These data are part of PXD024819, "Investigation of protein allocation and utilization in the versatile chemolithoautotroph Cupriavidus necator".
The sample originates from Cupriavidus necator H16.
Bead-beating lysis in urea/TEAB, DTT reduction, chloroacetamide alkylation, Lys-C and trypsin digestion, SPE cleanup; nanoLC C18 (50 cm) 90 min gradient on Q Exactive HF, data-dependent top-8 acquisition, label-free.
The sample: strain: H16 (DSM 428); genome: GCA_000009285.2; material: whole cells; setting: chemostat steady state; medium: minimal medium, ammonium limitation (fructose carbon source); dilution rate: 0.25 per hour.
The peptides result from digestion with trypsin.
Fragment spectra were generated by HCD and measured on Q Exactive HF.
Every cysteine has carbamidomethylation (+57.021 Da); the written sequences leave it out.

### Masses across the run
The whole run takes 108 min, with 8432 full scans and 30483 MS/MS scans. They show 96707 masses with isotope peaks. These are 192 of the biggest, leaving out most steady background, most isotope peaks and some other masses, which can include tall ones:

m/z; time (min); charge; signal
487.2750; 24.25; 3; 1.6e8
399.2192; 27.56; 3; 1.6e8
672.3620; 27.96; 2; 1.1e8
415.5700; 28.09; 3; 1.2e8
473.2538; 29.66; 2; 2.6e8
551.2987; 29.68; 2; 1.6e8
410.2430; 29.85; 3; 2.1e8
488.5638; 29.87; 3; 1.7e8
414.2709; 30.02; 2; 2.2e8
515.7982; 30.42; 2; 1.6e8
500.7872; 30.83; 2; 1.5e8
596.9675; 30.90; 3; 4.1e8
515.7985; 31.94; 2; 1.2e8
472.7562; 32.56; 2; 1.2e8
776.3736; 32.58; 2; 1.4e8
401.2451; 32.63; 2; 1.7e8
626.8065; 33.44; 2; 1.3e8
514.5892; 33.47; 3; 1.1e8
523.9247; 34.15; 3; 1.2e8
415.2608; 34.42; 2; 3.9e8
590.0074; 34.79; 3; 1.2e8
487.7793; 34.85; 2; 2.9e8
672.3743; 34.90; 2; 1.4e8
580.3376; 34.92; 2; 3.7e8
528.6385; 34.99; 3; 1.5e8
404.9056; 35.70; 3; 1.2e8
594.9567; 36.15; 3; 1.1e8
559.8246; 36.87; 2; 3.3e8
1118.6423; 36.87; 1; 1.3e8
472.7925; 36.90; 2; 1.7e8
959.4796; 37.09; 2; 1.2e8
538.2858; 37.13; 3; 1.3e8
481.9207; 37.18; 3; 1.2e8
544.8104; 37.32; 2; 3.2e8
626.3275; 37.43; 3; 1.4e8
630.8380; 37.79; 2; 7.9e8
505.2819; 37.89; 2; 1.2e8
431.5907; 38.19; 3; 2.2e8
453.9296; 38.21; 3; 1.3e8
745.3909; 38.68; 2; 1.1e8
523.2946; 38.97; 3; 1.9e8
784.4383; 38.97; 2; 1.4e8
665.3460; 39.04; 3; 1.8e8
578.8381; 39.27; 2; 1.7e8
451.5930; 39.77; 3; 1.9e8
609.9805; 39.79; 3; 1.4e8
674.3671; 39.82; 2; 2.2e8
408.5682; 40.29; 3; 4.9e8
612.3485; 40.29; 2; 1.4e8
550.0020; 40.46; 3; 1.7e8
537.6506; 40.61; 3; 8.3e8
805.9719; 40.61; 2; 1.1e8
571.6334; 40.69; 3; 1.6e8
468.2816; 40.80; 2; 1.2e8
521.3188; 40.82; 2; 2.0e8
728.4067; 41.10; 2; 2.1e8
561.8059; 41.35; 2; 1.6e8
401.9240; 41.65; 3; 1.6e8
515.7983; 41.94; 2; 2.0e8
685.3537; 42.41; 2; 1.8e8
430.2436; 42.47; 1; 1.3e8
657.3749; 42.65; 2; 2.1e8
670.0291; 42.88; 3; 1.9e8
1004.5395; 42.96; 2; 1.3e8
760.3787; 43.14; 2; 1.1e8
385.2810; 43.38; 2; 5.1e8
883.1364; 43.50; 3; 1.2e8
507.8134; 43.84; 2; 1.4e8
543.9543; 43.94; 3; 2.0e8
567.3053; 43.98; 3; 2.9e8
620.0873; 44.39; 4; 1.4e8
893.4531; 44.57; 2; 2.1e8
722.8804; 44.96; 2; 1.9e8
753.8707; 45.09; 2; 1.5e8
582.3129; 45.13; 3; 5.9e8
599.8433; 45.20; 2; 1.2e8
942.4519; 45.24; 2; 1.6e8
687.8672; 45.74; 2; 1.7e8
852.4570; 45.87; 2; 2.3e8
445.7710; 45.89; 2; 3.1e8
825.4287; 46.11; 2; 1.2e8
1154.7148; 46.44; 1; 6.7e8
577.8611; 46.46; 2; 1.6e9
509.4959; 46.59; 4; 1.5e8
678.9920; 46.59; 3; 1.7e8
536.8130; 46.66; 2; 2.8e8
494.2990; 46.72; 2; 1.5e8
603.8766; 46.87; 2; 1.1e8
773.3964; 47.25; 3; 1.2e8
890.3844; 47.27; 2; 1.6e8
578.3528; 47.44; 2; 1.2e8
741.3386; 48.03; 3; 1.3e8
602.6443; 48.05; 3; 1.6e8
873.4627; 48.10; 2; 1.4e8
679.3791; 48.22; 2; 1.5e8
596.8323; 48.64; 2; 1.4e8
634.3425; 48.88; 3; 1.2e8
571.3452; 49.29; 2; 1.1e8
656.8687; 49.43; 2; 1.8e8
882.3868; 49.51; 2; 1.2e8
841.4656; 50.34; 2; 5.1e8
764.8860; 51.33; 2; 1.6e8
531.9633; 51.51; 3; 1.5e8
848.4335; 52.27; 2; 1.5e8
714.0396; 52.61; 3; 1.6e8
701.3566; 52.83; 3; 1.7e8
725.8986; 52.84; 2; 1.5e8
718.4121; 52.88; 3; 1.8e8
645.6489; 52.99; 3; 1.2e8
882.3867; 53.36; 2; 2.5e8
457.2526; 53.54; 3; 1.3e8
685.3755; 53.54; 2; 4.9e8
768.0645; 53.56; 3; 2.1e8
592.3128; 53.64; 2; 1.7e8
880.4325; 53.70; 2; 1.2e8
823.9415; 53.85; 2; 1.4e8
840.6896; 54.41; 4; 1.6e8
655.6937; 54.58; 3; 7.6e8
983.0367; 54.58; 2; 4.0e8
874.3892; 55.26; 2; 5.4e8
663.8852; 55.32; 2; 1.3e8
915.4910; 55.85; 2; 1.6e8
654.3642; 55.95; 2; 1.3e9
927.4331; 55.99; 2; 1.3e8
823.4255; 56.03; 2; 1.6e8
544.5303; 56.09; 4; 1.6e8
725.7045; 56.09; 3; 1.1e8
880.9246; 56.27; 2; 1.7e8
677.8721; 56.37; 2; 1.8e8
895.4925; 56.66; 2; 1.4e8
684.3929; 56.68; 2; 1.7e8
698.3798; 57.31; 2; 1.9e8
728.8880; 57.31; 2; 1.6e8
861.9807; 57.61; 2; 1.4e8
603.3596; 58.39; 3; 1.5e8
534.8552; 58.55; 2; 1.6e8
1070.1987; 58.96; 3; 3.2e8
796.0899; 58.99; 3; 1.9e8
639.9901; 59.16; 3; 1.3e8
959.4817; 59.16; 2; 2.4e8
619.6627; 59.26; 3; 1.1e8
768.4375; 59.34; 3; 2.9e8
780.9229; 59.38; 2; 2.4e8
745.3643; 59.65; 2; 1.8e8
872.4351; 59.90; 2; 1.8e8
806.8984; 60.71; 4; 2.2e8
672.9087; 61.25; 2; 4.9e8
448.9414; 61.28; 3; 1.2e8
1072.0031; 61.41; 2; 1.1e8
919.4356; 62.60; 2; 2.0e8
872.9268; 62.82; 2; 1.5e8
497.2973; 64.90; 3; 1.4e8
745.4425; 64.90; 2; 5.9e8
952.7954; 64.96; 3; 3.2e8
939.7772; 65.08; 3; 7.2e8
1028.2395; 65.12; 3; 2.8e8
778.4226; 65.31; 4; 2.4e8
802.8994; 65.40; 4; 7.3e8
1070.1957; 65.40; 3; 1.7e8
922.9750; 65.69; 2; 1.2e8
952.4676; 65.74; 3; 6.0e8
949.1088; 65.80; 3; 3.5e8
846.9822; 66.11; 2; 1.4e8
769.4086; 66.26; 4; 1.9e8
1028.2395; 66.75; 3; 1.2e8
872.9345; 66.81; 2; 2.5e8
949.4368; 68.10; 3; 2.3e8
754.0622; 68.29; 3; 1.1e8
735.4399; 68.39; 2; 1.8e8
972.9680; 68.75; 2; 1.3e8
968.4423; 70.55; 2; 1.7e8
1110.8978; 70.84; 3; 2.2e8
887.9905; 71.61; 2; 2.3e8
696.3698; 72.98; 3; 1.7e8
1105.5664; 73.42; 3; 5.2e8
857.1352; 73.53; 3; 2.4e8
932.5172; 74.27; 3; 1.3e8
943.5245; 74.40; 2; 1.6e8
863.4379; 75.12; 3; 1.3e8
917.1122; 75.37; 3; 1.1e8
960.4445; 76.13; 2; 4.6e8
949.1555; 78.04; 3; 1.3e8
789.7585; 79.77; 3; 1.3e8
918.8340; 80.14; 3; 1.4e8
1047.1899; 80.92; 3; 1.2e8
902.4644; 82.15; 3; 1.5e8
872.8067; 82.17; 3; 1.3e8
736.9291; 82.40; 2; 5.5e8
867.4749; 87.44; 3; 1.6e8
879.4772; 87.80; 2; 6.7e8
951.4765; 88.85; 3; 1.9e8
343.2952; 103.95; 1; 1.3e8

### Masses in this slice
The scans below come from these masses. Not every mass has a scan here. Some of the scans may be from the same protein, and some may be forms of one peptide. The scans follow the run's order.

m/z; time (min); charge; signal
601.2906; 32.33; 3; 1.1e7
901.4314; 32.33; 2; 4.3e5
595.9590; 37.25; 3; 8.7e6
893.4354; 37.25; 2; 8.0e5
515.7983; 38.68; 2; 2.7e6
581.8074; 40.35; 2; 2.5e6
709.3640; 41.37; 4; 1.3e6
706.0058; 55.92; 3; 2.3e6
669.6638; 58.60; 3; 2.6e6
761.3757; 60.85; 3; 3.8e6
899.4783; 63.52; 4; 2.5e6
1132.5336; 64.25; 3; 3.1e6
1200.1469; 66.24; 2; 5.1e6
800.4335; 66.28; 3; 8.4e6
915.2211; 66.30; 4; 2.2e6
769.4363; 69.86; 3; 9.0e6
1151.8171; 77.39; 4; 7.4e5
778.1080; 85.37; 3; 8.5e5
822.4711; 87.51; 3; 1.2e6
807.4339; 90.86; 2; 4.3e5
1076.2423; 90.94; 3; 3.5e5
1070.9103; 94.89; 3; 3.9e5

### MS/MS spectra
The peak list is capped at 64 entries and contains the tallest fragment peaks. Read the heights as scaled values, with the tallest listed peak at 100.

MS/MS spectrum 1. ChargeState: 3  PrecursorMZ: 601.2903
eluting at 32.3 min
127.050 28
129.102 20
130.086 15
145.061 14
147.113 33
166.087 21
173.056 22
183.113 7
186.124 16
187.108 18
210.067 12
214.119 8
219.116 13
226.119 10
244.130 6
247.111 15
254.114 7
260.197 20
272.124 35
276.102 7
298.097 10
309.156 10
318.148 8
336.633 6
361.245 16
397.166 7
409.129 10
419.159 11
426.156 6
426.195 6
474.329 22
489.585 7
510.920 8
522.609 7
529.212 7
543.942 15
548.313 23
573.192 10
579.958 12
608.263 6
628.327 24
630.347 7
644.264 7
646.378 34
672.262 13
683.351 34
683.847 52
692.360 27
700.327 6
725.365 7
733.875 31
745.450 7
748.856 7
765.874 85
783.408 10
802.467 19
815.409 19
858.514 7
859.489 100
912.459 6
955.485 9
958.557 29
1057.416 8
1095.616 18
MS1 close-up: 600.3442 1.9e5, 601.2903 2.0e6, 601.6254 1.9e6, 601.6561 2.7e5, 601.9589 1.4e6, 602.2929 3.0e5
First choice: GDVM(ox)QCHVGGVGDLTIK
P(correct): 99%
From: FAA hydrolase family protein (H16_A0361, Q0KEQ9)
Fragment matches: 147.113 y(1) | 260.197 y(2) | 361.245 y(3) | 474.329 y(4) | 646.378 y(6) | 745.450 y(7) | 802.467 y(8) | 859.489 y(9) | 958.557 y(10) | 1095.616 y(11) | 548.313 y(11)(2+) | 628.327 y(12)(2+) | 692.360 y(13)(2+) | 765.874 y(14)(2+) | 510.920 y(14)(3+) | 815.409 y(15)(2+) | 543.942 y(15)(3+) | 173.056 b(2) | 272.124 b(3) | 419.159 b(4) | 1057.416 b(10) | 529.212 b(10)(2+) | 129.102 y(1)-H2O | 130.086 y(1)-NH3 | 683.351 y(13)-H2O(2+) | 683.847 y(13)-NH3(2+) | 733.875 y(14)-CH4SO(2+) | 783.408 y(15)-CH4SO(2+) | 254.114 b(3)-H2O | 145.061 a(2) | 244.130 a(3) | 579.958 parent-CH4SO(3+) | 214.119 internal VGG | 219.116 internal VM(ox)-CO | 247.111 internal VM(ox) | 276.102 internal M(ox)Q | 298.097 internal CH | 397.166 internal CHV | 426.156 internal QCH | 573.192 internal M(ox)QCH

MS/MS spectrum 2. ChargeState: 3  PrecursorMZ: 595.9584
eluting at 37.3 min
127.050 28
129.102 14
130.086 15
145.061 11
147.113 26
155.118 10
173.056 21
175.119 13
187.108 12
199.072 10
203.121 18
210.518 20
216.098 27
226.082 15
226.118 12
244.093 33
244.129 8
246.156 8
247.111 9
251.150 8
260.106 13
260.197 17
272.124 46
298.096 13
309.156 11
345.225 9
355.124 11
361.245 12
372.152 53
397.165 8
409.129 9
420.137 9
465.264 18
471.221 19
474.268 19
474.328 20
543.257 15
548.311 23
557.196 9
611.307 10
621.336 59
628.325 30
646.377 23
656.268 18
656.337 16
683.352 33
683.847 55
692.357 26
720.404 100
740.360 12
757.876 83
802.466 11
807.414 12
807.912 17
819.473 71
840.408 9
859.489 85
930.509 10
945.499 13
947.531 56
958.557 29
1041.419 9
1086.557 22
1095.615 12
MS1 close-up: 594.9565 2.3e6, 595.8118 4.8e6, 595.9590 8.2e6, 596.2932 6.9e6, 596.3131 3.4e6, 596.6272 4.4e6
Relative to scan 1, this peptide measures about 16.00 Da lighter. The peaks in common include scan 1's y(6), y(8), y(9), y(10), y(11), y(11)(2+), y(12)(2+) and y(13)(2+). Shifted by that mass, divided by the ion's charge: that scan's b(10) to 1041.419, y(14)(2+) to 757.876, y(15)(2+) to 807.414.
First choice: GDVMQCHVGGVGDLTIK
P(correct): 99%
From: FAA hydrolase family protein (H16_A0361, Q0KEQ9)
Fragment matches: 147.113 y(1) | 260.197 y(2) | 361.245 y(3) | 474.328 y(4) | 646.377 y(6) | 802.466 y(8) | 859.489 y(9) | 958.557 y(10) | 1095.615 y(11) | 548.311 y(11)(2+) | 628.325 y(12)(2+) | 692.357 y(13)(2+) | 757.876 y(14)(2+) | 807.414 y(15)(2+) | 173.056 b(2) | 272.124 b(3) | 1041.419 b(10) | 129.102 y(1)-H2O | 130.086 y(1)-NH3 | 683.352 y(13)-H2O(2+) | 683.847 y(13)-NH3(2+) | 145.061 a(2) | 244.129 a(3) | 260.106 internal MQ | 298.096 internal CH | 397.165 internal CHV | 420.137 internal MQC | 557.196 internal MQCH | 807.912 y(15)(2+) 13C
Probably mixed in: NEQVVFEVAR (2+), giving 175.119 y(1) | 244.093 b(2) | 246.156 y(2) | 345.225 y(3) | 372.152 b(3) | 471.221 b(4) | 474.268 y(4) | 621.336 y(5) | 720.404 y(6) | 819.473 y(7) | 947.531 y(8)

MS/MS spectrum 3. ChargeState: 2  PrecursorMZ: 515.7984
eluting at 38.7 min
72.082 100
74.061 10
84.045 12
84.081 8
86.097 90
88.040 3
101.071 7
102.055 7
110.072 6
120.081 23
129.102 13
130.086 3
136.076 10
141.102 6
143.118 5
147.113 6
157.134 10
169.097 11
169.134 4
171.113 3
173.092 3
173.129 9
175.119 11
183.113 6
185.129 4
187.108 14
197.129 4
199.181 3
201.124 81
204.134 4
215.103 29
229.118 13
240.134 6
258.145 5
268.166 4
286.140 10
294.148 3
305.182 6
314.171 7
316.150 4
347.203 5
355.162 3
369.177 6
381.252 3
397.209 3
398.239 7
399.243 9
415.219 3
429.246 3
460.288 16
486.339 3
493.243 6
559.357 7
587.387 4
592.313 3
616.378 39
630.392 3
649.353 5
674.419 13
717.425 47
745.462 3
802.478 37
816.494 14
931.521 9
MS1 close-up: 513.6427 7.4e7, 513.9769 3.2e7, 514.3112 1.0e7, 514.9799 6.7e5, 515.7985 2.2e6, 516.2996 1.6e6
First choice: DIGASTLVVR
P(correct): 99%
From: GNAT family N-acetyltransferase (H16_A1458, Q0KBM8)
Fragment matches: 175.119 y(1) | 486.339 y(4) | 587.387 y(5) | 674.419 y(6) | 745.462 y(7) | 802.478 y(8) | 229.118 b(2) | 286.140 b(3) | 88.040 a(1) | 201.124 a(2) | 258.145 a(3) | 143.118 internal IG-CO | 171.113 internal IG | 72.082 immonium V | 74.061 immonium T | 86.097 immonium L/I

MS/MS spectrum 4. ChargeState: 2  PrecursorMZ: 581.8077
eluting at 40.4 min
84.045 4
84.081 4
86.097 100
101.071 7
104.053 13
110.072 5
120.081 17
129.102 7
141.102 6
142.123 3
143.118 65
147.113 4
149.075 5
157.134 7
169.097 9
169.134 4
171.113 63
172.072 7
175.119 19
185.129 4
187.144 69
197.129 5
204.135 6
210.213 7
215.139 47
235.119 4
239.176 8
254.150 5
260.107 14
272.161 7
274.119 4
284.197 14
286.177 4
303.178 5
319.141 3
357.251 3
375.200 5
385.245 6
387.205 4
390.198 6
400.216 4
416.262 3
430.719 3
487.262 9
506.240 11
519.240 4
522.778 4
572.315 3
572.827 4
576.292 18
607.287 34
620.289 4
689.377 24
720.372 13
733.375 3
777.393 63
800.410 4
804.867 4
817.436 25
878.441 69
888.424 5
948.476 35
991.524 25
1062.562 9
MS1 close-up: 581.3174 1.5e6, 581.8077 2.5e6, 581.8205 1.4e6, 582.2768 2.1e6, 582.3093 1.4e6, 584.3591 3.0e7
First choice: TLMQICIQR
P(correct): 99%
From: GNAT family N-acetyltransferase (H16_A1458, Q0KBM8)
Fragment matches: 175.119 y(1) | 303.178 y(2) | 416.262 y(3) | 576.292 y(4) | 689.377 y(5) | 817.436 y(6) | 948.476 y(7) | 215.139 b(2) | 800.410 y(6)-NH3 | 197.129 b(2)-H2O | 187.144 a(2) | 387.205 internal ICI | 84.045 immonium Q-NH3 | 86.097 immonium L/I | 101.071 immonium Q | 104.053 immonium M
Probably mixed in: GIGNFLDPHHM(ox)EVELTEGEGK (4+), giving 147.113 y(1) | 171.113 b(2) | 204.135 y(2) | 390.198 y(4) | 519.240 y(5) | 620.289 y(6) | 733.375 y(7)

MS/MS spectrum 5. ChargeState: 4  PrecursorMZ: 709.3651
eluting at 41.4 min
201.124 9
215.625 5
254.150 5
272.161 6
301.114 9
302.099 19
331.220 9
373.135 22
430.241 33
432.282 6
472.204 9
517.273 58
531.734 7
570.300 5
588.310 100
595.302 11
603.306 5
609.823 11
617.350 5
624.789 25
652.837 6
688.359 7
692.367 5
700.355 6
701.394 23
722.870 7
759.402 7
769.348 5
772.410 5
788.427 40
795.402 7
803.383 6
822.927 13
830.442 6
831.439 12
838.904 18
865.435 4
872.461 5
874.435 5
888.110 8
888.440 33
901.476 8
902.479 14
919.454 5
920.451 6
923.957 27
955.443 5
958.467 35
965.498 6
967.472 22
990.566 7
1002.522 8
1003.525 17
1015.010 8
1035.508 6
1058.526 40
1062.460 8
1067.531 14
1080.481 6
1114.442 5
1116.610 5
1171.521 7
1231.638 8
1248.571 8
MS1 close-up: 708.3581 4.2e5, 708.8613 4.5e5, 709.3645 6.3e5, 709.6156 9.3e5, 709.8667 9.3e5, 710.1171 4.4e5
First choice: DADAVSAAAPLRDHSGAAVASLSIASPASR
P(correct): 99%
From: IclR family transcriptional regulator (H16_A1299, Q0KC32)
Fragment matches: 430.241 y(4) | 215.625 y(4)(2+) | 517.273 y(5) | 588.310 y(6) | 701.394 y(7) | 788.427 y(8) | 759.402 y(24)(3+) | 302.099 b(3) | 373.135 b(4) | 472.204 b(5) | 803.383 b(17)(2+) | 838.904 b(18)(2+) | 888.440 b(19)(2+) | 923.957 b(20)(2+) | 967.472 b(21)(2+) | 1067.531 b(23)(2+) | 570.300 y(6)-H2O | 958.467 b(21)-H2O(2+) | 1015.010 b(22)-H2O(2+) | 1058.526 b(23)-H2O(2+) | 201.124 internal SL | 254.150 internal ASL-H2O | 272.161 internal ASL

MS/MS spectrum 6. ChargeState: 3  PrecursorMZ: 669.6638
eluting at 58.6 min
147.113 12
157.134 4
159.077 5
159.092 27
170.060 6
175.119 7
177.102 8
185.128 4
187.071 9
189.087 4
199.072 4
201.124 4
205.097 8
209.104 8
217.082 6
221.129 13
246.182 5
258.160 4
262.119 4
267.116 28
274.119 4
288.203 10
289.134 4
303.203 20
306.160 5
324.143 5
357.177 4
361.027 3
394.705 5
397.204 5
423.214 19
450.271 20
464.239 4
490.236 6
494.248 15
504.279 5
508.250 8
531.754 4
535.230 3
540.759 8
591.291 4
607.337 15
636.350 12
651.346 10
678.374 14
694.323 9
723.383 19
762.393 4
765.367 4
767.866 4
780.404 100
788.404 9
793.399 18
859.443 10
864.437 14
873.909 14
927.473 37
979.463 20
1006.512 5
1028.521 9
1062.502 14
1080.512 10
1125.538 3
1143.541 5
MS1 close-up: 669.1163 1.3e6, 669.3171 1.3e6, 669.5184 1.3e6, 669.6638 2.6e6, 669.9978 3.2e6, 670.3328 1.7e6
First choice: VWHALADADTFGSWFGVK
P(correct): 99%
From: Vanillate O-demethylase oxidoreductase VanB (H16_B2136, Q0JZA6)
Fragment matches: 147.113 y(1) | 246.182 y(2) | 303.203 y(3) | 450.271 y(4) | 636.350 y(5) | 723.383 y(6) | 780.404 y(7) | 927.473 y(8) | 464.239 y(8)(2+) | 1028.521 y(9) | 1143.541 y(10) | 423.214 b(3) | 494.248 b(4) | 607.337 b(5) | 678.374 b(6) | 793.399 b(7) | 397.204 b(7)(2+) | 864.437 b(8) | 979.463 b(9) | 490.236 b(9)(2+) | 1080.512 b(10) | 540.759 b(10)(2+) | 762.393 y(7)-H2O | 1125.538 y(10)-H2O | 1062.502 b(10)-H2O | 531.754 b(10)-H2O(2+) | 258.160 a(2) | 157.134 internal AL-CO | 159.077 internal AD-CO | 177.102 internal FG-CO | 185.128 internal AL | 187.071 internal AD | 189.087 internal DT-CO | 199.072 internal DT-H2O | 205.097 internal FG | 209.104 internal HA | 217.082 internal DT | 274.119 internal SW | 324.143 internal WH | 159.092 immonium W

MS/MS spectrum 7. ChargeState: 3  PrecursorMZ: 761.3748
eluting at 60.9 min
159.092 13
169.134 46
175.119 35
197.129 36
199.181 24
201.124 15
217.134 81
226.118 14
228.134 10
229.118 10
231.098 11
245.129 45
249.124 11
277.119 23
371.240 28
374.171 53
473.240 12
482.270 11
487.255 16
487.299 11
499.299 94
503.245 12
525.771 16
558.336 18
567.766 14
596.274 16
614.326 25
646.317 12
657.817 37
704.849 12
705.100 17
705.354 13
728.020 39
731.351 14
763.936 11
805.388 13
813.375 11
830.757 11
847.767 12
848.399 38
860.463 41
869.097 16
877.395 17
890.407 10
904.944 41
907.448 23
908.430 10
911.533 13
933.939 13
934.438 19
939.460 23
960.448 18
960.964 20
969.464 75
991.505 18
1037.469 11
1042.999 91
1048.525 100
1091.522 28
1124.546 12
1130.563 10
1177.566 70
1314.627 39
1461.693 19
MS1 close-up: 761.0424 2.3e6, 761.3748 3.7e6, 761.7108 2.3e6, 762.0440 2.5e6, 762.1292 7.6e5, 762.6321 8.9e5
First choice: VPFELSFFHEGMVFDQPVR isolated at M+1
P(correct): 99%
From: Glucans biosynthesis protein G (opgG, Q0K1V5)
Fragment matches: 175.119 y(1) | 371.240 y(3) | 499.299 y(4) | 614.326 y(5) | 860.463 y(7) | 991.505 y(8) | 1048.525 y(9) | 1177.566 y(10) | 1314.627 y(11) | 657.817 y(11)(2+) | 1461.693 y(12) | 731.351 y(12)(2+) | 848.399 y(14)(2+) | 904.944 y(15)(2+) | 969.464 y(16)(2+) | 1042.999 y(17)(2+) | 1091.522 y(18)(2+) | 728.020 y(18)(3+) | 197.129 b(2) | 473.240 b(4) | 482.270 y(4)-NH3 | 487.255 y(8)-H2O(2+) | 169.134 a(2) | 201.124 internal LS | 217.134 internal PF-CO | 226.118 internal QP | 245.129 internal PF | 249.124 internal FE-CO | 277.119 internal FE | 374.171 internal PFE

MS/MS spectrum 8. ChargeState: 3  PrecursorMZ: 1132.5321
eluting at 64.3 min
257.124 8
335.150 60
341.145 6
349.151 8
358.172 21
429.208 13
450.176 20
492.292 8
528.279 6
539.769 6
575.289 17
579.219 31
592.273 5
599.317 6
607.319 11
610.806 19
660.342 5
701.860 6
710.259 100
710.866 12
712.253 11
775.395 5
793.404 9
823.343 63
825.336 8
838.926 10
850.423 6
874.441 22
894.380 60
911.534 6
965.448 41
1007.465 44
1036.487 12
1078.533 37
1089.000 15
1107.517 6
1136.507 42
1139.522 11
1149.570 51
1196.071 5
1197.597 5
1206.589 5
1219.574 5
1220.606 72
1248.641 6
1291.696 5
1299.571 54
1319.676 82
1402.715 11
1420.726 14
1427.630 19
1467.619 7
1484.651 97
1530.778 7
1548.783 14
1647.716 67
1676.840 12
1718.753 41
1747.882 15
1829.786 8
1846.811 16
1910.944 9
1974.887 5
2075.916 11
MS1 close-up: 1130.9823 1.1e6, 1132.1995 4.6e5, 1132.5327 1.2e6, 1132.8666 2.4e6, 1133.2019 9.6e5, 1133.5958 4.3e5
First choice: LAAVHDWGDIAAVTQQAYGQYELAIMEDCR isolated at M+1
P(correct): 99%
From: GNAT family N-acetyltransferase (H16_A1458, Q0KBM8)
Fragment matches: 335.150 y(2) | 450.176 y(3) | 579.219 y(4) | 710.259 y(5) | 823.343 y(6) | 894.380 y(7) | 1007.465 y(8) | 1136.507 y(9) | 1299.571 y(10) | 1427.630 y(11) | 1484.651 y(12) | 1647.716 y(13) | 1718.753 y(14) | 1846.811 y(15) | 2075.916 y(17) | 492.292 b(5) | 607.319 b(6) | 793.404 b(7) | 850.423 b(8) | 965.448 b(9) | 1078.533 b(10) | 539.769 b(10)(2+) | 1149.570 b(11) | 575.289 b(11)(2+) | 1220.606 b(12) | 610.806 b(12)(2+) | 1319.676 b(13) | 660.342 b(13)(2+) | 1420.726 b(14) | 710.866 b(14)(2+) | 1548.783 b(15) | 1676.840 b(16) | 838.926 b(16)(2+) | 1747.882 b(17) | 874.441 b(17)(2+) | 1910.944 b(18) | 1467.619 y(12)-NH3 | 1829.786 y(15)-NH3 | 775.395 b(7)-H2O | 1402.715 b(14)-H2O | 701.860 b(14)-H2O(2+) | 1530.778 b(15)-H2O | 257.124 internal QQ | 349.151 internal YGQ | 358.172 internal TQQ | 429.208 internal TQQA

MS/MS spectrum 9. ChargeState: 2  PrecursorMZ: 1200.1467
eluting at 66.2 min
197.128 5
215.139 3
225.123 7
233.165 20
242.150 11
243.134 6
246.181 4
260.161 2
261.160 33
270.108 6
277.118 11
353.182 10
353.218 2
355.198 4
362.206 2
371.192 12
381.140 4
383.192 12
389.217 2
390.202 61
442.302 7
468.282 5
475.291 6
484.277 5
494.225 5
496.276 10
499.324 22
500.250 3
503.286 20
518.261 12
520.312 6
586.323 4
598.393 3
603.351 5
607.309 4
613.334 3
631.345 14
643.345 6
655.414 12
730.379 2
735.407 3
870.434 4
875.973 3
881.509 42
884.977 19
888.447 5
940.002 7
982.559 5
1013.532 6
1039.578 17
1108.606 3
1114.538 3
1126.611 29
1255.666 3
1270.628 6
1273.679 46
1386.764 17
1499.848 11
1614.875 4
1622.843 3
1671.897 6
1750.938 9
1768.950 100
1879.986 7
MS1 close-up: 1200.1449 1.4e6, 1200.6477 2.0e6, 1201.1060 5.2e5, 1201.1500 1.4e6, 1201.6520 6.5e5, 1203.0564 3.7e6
First choice: LFELQPGDLIFSGTPEGVGPVVK
P(correct): 99%
From: FAA hydrolase family protein (H16_A0361, Q0KEQ9)
Fragment matches: 246.181 y(2) | 442.302 y(4) | 499.324 y(5) | 598.393 y(6) | 655.414 y(7) | 881.509 y(9) | 982.559 y(10) | 1039.578 y(11) | 1386.764 y(14) | 1499.848 y(15) | 1614.875 y(16) | 1671.897 y(17) | 1768.950 y(18) | 884.977 y(18)(2+) | 261.160 b(2) | 390.202 b(3) | 503.286 b(4) | 631.345 b(5) | 1013.532 b(9) | 1126.611 b(10) | 1273.679 b(11) | 1750.938 y(18)-H2O | 875.973 y(18)-H2O(2+) | 1879.986 y(19)-NH3 | 940.002 y(19)-H2O(2+) | 613.334 b(5)-H2O | 1108.606 b(10)-H2O | 1255.666 b(11)-H2O | 233.165 a(2) | 362.206 a(3) | 475.291 a(4) | 603.351 a(5) | 197.128 internal PV | 215.139 internal EL-CO | 225.123 internal EL-H2O | 242.150 internal LQ | 243.134 internal EL | 270.108 internal PGD | 277.118 internal FE | 353.182 internal ELQ-H2O | 353.218 internal VGPV | 371.192 internal ELQ | 383.192 internal PGDL | 496.276 internal PGDLI | 518.261 internal FELQ | 643.345 internal PGDLIF

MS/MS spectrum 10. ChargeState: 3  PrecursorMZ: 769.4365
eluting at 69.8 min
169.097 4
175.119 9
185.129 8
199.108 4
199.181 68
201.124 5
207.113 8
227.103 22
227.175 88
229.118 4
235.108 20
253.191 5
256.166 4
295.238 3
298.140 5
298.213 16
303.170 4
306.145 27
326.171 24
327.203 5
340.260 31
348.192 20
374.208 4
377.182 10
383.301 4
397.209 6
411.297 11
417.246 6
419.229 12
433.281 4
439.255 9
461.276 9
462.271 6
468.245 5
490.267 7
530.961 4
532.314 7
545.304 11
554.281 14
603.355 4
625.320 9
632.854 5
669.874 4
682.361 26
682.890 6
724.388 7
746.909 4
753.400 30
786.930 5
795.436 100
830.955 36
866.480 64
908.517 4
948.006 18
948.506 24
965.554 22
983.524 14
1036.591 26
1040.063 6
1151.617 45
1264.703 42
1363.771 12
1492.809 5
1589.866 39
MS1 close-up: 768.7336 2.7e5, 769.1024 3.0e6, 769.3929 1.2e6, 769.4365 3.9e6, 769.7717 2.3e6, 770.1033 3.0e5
First choice: LLLAYAAPEVLDAVLAHQLER isolated at M+1
P(correct): 99%
From: IclR family transcriptional regulator (H16_A1299, Q0KC32)
Fragment matches: 175.119 y(1) | 417.246 y(3) | 545.304 y(4) | 682.361 y(5) | 753.400 y(6) | 866.480 y(7) | 965.554 y(8) | 1036.591 y(9) | 1151.617 y(10) | 1264.703 y(11) | 632.854 y(11)(2+) | 1363.771 y(12) | 1492.809 y(13) | 746.909 y(13)(2+) | 1589.866 y(14) | 795.436 y(14)(2+) | 830.955 y(15)(2+) | 948.006 y(17)(2+) | 983.524 y(18)(2+) | 1040.063 y(19)(2+) | 227.175 b(2) | 340.260 b(3) | 411.297 b(4) | 786.930 y(14)-NH3(2+) | 199.181 a(2) | 383.301 a(4) | 169.097 internal AP | 185.129 internal LA | 199.108 internal PE-CO | 201.124 internal EV-CO | 207.113 internal AY-CO | 227.103 internal PE | 229.118 internal EV | 235.108 internal AY | 298.140 internal APE | 298.213 internal LLA | 306.145 internal AYA | 326.171 internal PEV | 348.192 internal LAY | 377.182 internal AYAA | 397.209 internal APEV | 419.229 internal LAYA | 439.255 internal PEVL | 461.276 internal LLAY | 554.281 internal PEVLD | 625.320 internal PEVLDA | 948.506 y(17)(2+) 13C

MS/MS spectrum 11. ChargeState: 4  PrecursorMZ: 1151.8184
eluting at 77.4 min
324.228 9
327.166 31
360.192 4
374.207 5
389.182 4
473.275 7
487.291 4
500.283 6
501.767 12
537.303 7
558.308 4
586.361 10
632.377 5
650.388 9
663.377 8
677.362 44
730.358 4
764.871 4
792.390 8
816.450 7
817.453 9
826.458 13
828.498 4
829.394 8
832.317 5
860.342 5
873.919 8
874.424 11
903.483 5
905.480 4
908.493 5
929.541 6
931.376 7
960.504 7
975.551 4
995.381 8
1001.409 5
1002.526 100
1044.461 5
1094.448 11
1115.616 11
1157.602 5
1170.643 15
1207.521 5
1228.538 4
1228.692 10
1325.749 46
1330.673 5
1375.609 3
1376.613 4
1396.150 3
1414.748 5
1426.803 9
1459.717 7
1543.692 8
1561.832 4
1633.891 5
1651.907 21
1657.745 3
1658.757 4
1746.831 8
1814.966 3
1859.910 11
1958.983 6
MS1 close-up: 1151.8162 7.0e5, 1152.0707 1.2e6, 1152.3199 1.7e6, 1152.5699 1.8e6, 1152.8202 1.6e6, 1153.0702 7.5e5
First choice: no confident match

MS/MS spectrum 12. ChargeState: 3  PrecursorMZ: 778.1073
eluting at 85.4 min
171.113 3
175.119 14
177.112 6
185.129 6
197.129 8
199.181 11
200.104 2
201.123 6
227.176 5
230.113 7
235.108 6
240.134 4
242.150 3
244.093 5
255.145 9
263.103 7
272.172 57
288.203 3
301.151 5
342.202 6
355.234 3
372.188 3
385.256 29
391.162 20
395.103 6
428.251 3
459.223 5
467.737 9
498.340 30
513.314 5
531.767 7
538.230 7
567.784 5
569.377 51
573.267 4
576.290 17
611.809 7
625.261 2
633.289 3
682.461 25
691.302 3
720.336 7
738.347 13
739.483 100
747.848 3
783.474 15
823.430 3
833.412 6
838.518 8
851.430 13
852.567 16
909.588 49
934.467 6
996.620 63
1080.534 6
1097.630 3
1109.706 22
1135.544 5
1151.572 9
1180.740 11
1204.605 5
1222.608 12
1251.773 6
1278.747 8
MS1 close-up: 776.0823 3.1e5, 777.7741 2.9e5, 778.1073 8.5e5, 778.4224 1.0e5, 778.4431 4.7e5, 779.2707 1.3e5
First choice: FDQFSLLTQAALSGLGIALIPR isolated at M+1
P(correct): 99%
From: LysR family transcriptional regulator (H16_A1111, Q0KCL9)
Fragment matches: 175.119 y(1) | 272.172 y(2) | 385.256 y(3) | 498.340 y(4) | 569.377 y(5) | 682.461 y(6) | 739.483 y(7) | 852.567 y(8) | 909.588 y(9) | 996.620 y(10) | 1109.706 y(11) | 1180.740 y(12) | 1251.773 y(13) | 263.103 b(2) | 391.162 b(3) | 538.230 b(4) | 625.261 b(5) | 738.347 b(6) | 851.430 b(7) | 1080.534 b(9) | 1151.572 b(10) | 1222.608 b(11) | 255.145 y(2)-NH3 | 720.336 b(6)-H2O | 833.412 b(7)-H2O | 934.467 b(8)-H2O | 1204.605 b(11)-H2O | 235.108 a(2) | 823.430 a(7) | 171.113 internal GL | 185.129 internal AL | 199.181 internal LL-CO | 200.104 internal QA | 201.123 internal SL | 227.176 internal LL | 230.113 internal TQ | 242.150 internal GIA | 244.093 internal DQ | 301.151 internal TQA | 355.234 internal LGIA | 372.188 internal TQAA

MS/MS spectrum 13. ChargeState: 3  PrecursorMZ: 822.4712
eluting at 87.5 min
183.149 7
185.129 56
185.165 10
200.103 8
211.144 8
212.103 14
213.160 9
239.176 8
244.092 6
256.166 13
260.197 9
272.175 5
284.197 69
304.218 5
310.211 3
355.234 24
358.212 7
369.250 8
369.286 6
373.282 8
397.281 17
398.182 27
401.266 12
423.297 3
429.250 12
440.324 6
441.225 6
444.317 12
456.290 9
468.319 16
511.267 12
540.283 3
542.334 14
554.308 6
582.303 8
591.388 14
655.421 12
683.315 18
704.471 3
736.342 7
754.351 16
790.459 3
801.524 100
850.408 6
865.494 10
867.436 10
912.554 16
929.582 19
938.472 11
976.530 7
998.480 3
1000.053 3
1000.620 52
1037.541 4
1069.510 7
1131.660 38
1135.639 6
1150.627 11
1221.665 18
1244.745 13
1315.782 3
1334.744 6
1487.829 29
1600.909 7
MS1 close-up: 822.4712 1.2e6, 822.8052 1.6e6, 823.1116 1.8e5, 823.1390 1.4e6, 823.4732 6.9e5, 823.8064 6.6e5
First choice: ALVIAPNWIGDALMAQPLFALLK
P(correct): 99%
From: lipopolysaccharide heptosyltransferase II (rfaF3, Q0KE63)
Fragment matches: 260.197 y(2) | 373.282 y(3) | 444.317 y(4) | 591.388 y(5) | 704.471 y(6) | 801.524 y(7) | 401.266 y(7)(2+) | 929.582 y(8) | 1000.620 y(9) | 1131.660 y(10) | 1244.745 y(11) | 1315.782 y(12) | 1487.829 y(14) | 1600.909 y(15) | 185.129 b(2) | 284.197 b(3) | 397.281 b(4) | 468.319 b(5) | 865.494 b(8) | 1150.627 b(11) | 1221.665 b(12) | 1334.744 b(13) | 912.554 y(8)-NH3 | 369.286 a(4) | 440.324 a(5) | 183.149 internal PL-CO | 185.165 internal LV-CO | 200.103 internal AQ | 211.144 internal PL | 212.103 internal PN | 213.160 internal LV | 244.092 internal GDA | 358.212 internal PLF | 398.182 internal PNW | 429.250 internal PLFA | 511.267 internal PNWI | 542.334 internal PLFAL | 655.421 internal PLFALL | 683.315 internal PNWIGD

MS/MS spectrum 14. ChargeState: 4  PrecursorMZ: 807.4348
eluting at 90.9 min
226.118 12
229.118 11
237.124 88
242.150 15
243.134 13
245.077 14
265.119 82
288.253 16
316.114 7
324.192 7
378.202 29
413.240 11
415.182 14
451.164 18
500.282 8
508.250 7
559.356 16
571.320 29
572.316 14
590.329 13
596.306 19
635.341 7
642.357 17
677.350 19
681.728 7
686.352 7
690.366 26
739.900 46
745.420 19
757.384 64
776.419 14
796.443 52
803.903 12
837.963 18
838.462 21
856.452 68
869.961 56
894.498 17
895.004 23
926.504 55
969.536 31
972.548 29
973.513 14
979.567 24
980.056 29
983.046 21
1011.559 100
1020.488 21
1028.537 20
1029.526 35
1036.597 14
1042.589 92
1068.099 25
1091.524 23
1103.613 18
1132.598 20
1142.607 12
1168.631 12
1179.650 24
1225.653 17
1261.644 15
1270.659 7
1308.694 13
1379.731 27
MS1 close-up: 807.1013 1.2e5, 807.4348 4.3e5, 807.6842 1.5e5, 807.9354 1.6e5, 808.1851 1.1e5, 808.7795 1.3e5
First choice: TYIVEAVDEALGLLM(ox)LVAEHPSLGVTELAR isolated at M+1
P(correct): 99%
From: IclR family transcriptional regulator (H16_A1299, Q0KC32)
Fragment matches: 745.420 y(7) | 1042.589 y(10) | 1179.650 y(11) | 590.329 y(11)(2+) | 1308.694 y(12) | 1379.731 y(13) | 690.366 y(13)(2+) | 739.900 y(14)(2+) | 796.443 y(15)(2+) | 869.961 y(16)(2+) | 926.504 y(17)(2+) | 983.046 y(18)(2+) | 1011.559 y(19)(2+) | 1068.099 y(20)(2+) | 1103.613 y(21)(2+) | 1225.653 y(23)(2+) | 265.119 b(2) | 378.202 b(3) | 677.350 b(6) | 776.419 b(7) | 1020.488 b(9) | 1091.524 b(10) | 571.320 y(5)-H2O | 837.963 y(16)-CH4SO(2+) | 894.498 y(17)-CH4SO(2+) | 237.124 a(2) | 229.118 internal VE | 242.150 internal ALG | 243.134 internal EL | 245.077 internal DE | 316.114 internal DEA | 413.240 internal IVEA | 415.182 internal EAVD | 838.462 y(16)-CH4SO(2+) 13C | 895.004 y(17)-CH4SO(2+) 13C

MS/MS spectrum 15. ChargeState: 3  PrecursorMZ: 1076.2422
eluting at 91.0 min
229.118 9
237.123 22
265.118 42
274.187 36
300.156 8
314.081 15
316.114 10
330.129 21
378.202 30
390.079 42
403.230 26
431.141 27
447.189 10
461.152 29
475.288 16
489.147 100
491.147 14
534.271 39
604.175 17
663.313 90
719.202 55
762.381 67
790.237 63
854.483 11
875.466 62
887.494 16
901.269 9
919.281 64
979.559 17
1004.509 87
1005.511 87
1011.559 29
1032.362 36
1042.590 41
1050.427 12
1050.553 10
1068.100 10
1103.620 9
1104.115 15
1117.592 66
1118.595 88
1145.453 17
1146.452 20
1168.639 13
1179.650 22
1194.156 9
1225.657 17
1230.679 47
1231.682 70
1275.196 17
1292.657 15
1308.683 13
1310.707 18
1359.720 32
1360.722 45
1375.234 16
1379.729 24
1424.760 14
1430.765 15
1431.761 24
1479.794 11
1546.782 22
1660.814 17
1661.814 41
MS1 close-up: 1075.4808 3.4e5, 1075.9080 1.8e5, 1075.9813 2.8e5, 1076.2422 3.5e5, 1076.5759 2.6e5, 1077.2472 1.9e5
First choice: TYIVEAVDEALGLLM(ox)LVAEHPSLGVTELAR isolated at M+1
P(correct): 90%
From: IclR family transcriptional regulator (H16_A1299, Q0KC32)
Fragment matches: 1042.590 y(10) | 1179.650 y(11) | 1308.683 y(12) | 1379.729 y(13) | 1011.559 y(19)(2+) | 1068.100 y(20)(2+) | 1103.620 y(21)(2+) | 1225.657 y(23)(2+) | 1275.196 y(24)(2+) | 1310.707 y(25)(2+) | 1375.234 y(26)(2+) | 1424.760 y(27)(2+) | 265.118 b(2) | 378.202 b(3) | 979.559 y(19)-CH4SO(2+) | 1360.722 b(26)-H2O(2+) | 237.123 a(2) | 1104.115 y(21)(2+) 13C

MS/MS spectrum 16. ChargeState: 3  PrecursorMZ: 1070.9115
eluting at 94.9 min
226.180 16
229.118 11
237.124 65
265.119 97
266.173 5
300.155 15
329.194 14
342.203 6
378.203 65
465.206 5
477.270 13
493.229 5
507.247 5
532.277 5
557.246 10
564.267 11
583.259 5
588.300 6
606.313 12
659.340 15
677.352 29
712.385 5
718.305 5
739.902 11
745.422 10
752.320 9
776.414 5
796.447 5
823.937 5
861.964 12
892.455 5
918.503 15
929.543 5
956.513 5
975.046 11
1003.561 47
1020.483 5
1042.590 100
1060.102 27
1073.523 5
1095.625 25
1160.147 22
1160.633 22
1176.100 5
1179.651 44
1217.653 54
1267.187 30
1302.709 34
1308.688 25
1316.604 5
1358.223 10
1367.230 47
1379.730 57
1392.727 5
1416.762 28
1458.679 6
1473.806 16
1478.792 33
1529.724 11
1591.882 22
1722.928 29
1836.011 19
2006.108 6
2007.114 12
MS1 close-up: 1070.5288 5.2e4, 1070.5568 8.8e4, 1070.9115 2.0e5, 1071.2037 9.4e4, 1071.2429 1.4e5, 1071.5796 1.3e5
First choice: TYIVEAVDEALGLLMLVAEHPSLGVTELAR isolated at M+1
P(correct): 99%
From: IclR family transcriptional regulator (H16_A1299, Q0KC32)
Fragment matches: 745.422 y(7) | 1042.590 y(10) | 1179.651 y(11) | 1308.688 y(12) | 1379.730 y(13) | 1478.792 y(14) | 739.902 y(14)(2+) | 1591.882 y(15) | 796.447 y(15)(2+) | 1722.928 y(16) | 861.964 y(16)(2+) | 1836.011 y(17) | 918.503 y(17)(2+) | 975.046 y(18)(2+) | 2006.108 y(19) | 1003.561 y(19)(2+) | 1060.102 y(20)(2+) | 1095.625 y(21)(2+) | 1160.147 y(22)(2+) | 1217.653 y(23)(2+) | 1267.187 y(24)(2+) | 1302.709 y(25)(2+) | 1367.230 y(26)(2+) | 1416.762 y(27)(2+) | 265.119 b(2) | 378.203 b(3) | 477.270 b(4) | 606.313 b(5) | 677.352 b(6) | 776.414 b(7) | 1020.483 b(9) | 1358.223 y(26)-H2O(2+) | 588.300 b(5)-H2O | 659.340 b(6)-H2O | 1073.523 b(10)-H2O | 237.124 a(2) | 229.118 internal VE | 300.155 internal VEA | 342.203 internal IVE | 2007.114 y(19) 13C

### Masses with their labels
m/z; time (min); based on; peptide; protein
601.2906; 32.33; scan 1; GDVM(ox)QCHVGGVGDLTIK; FAA hydrolase family protein (Q0KEQ9)
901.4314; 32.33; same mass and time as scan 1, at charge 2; GDVM(ox)QCHVGGVGDLTIK; FAA hydrolase family protein (Q0KEQ9)
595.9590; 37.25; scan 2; GDVMQCHVGGVGDLTIK; FAA hydrolase family protein (Q0KEQ9)
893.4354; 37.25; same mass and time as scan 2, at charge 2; GDVMQCHVGGVGDLTIK; FAA hydrolase family protein (Q0KEQ9)
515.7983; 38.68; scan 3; DIGASTLVVR; GNAT family N-acetyltransferase (Q0KBM8)
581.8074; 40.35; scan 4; TLMQICIQR; GNAT family N-acetyltransferase (Q0KBM8)
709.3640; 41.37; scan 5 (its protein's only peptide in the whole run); DADAVSAAAPLRDHSGAAVASLSIASPASR; IclR family transcriptional regulator (Q0KC32) (rests on one peptide)
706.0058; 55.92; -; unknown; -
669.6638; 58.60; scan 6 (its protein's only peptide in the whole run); VWHALADADTFGSWFGVK; Vanillate O-demethylase oxidoreductase VanB (Q0JZA6) (rests on one peptide)
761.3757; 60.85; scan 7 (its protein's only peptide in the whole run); VPFELSFFHEGMVFDQPVR isolated at M+1; opgG (rests on one peptide)
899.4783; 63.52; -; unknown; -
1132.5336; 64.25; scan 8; LAAVHDWGDIAAVTQQAYGQYELAIMEDCR isolated at M+1; GNAT family N-acetyltransferase (Q0KBM8)
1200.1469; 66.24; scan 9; LFELQPGDLIFSGTPEGVGPVVK; FAA hydrolase family protein (Q0KEQ9)
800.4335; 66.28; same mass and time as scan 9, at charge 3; LFELQPGDLIFSGTPEGVGPVVK; FAA hydrolase family protein (Q0KEQ9)
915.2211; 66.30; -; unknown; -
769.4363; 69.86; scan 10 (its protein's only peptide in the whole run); LLLAYAAPEVLDAVLAHQLER isolated at M+1; IclR family transcriptional regulator (Q0KC32) (rests on one peptide)
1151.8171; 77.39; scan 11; unknown; -
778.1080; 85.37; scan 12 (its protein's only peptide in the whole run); FDQFSLLTQAALSGLGIALIPR isolated at M+1; LysR family transcriptional regulator (Q0KCL9) (rests on one peptide)
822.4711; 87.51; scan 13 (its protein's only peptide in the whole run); ALVIAPNWIGDALMAQPLFALLK; rfaF3 (rests on one peptide)
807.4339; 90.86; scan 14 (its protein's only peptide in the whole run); TYIVEAVDEALGLLM(ox)LVAEHPSLGVTELAR isolated at M+1; IclR family transcriptional regulator (Q0KC32) (rests on one peptide)
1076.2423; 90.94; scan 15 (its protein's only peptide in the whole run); TYIVEAVDEALGLLM(ox)LVAEHPSLGVTELAR isolated at M+1; IclR family transcriptional regulator (Q0KC32) (rests on one peptide)
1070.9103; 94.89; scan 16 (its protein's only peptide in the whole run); TYIVEAVDEALGLLMLVAEHPSLGVTELAR isolated at M+1; IclR family transcriptional regulator (Q0KC32) (rests on one peptide)

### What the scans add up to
- Scans 1, 2 and 9: 2 peptides of FAA hydrolase family protein (H16_A0361, Q0KEQ9). These scans cover residues 192-231 of its 233 residues.
- Scans 3, 4 and 8: 3 peptides of GNAT family N-acetyltransferase (H16_A1458, Q0KBM8). These scans cover residues 15-44, 118-126 and 129-138 of its 191 residues.
- Scans 5, 10, 14, 15 and 16: 3 peptides of IclR family transcriptional regulator (H16_A1299, Q0KC32). These scans cover residues 2-31, 142-162 and 194-223 of its 252 residues.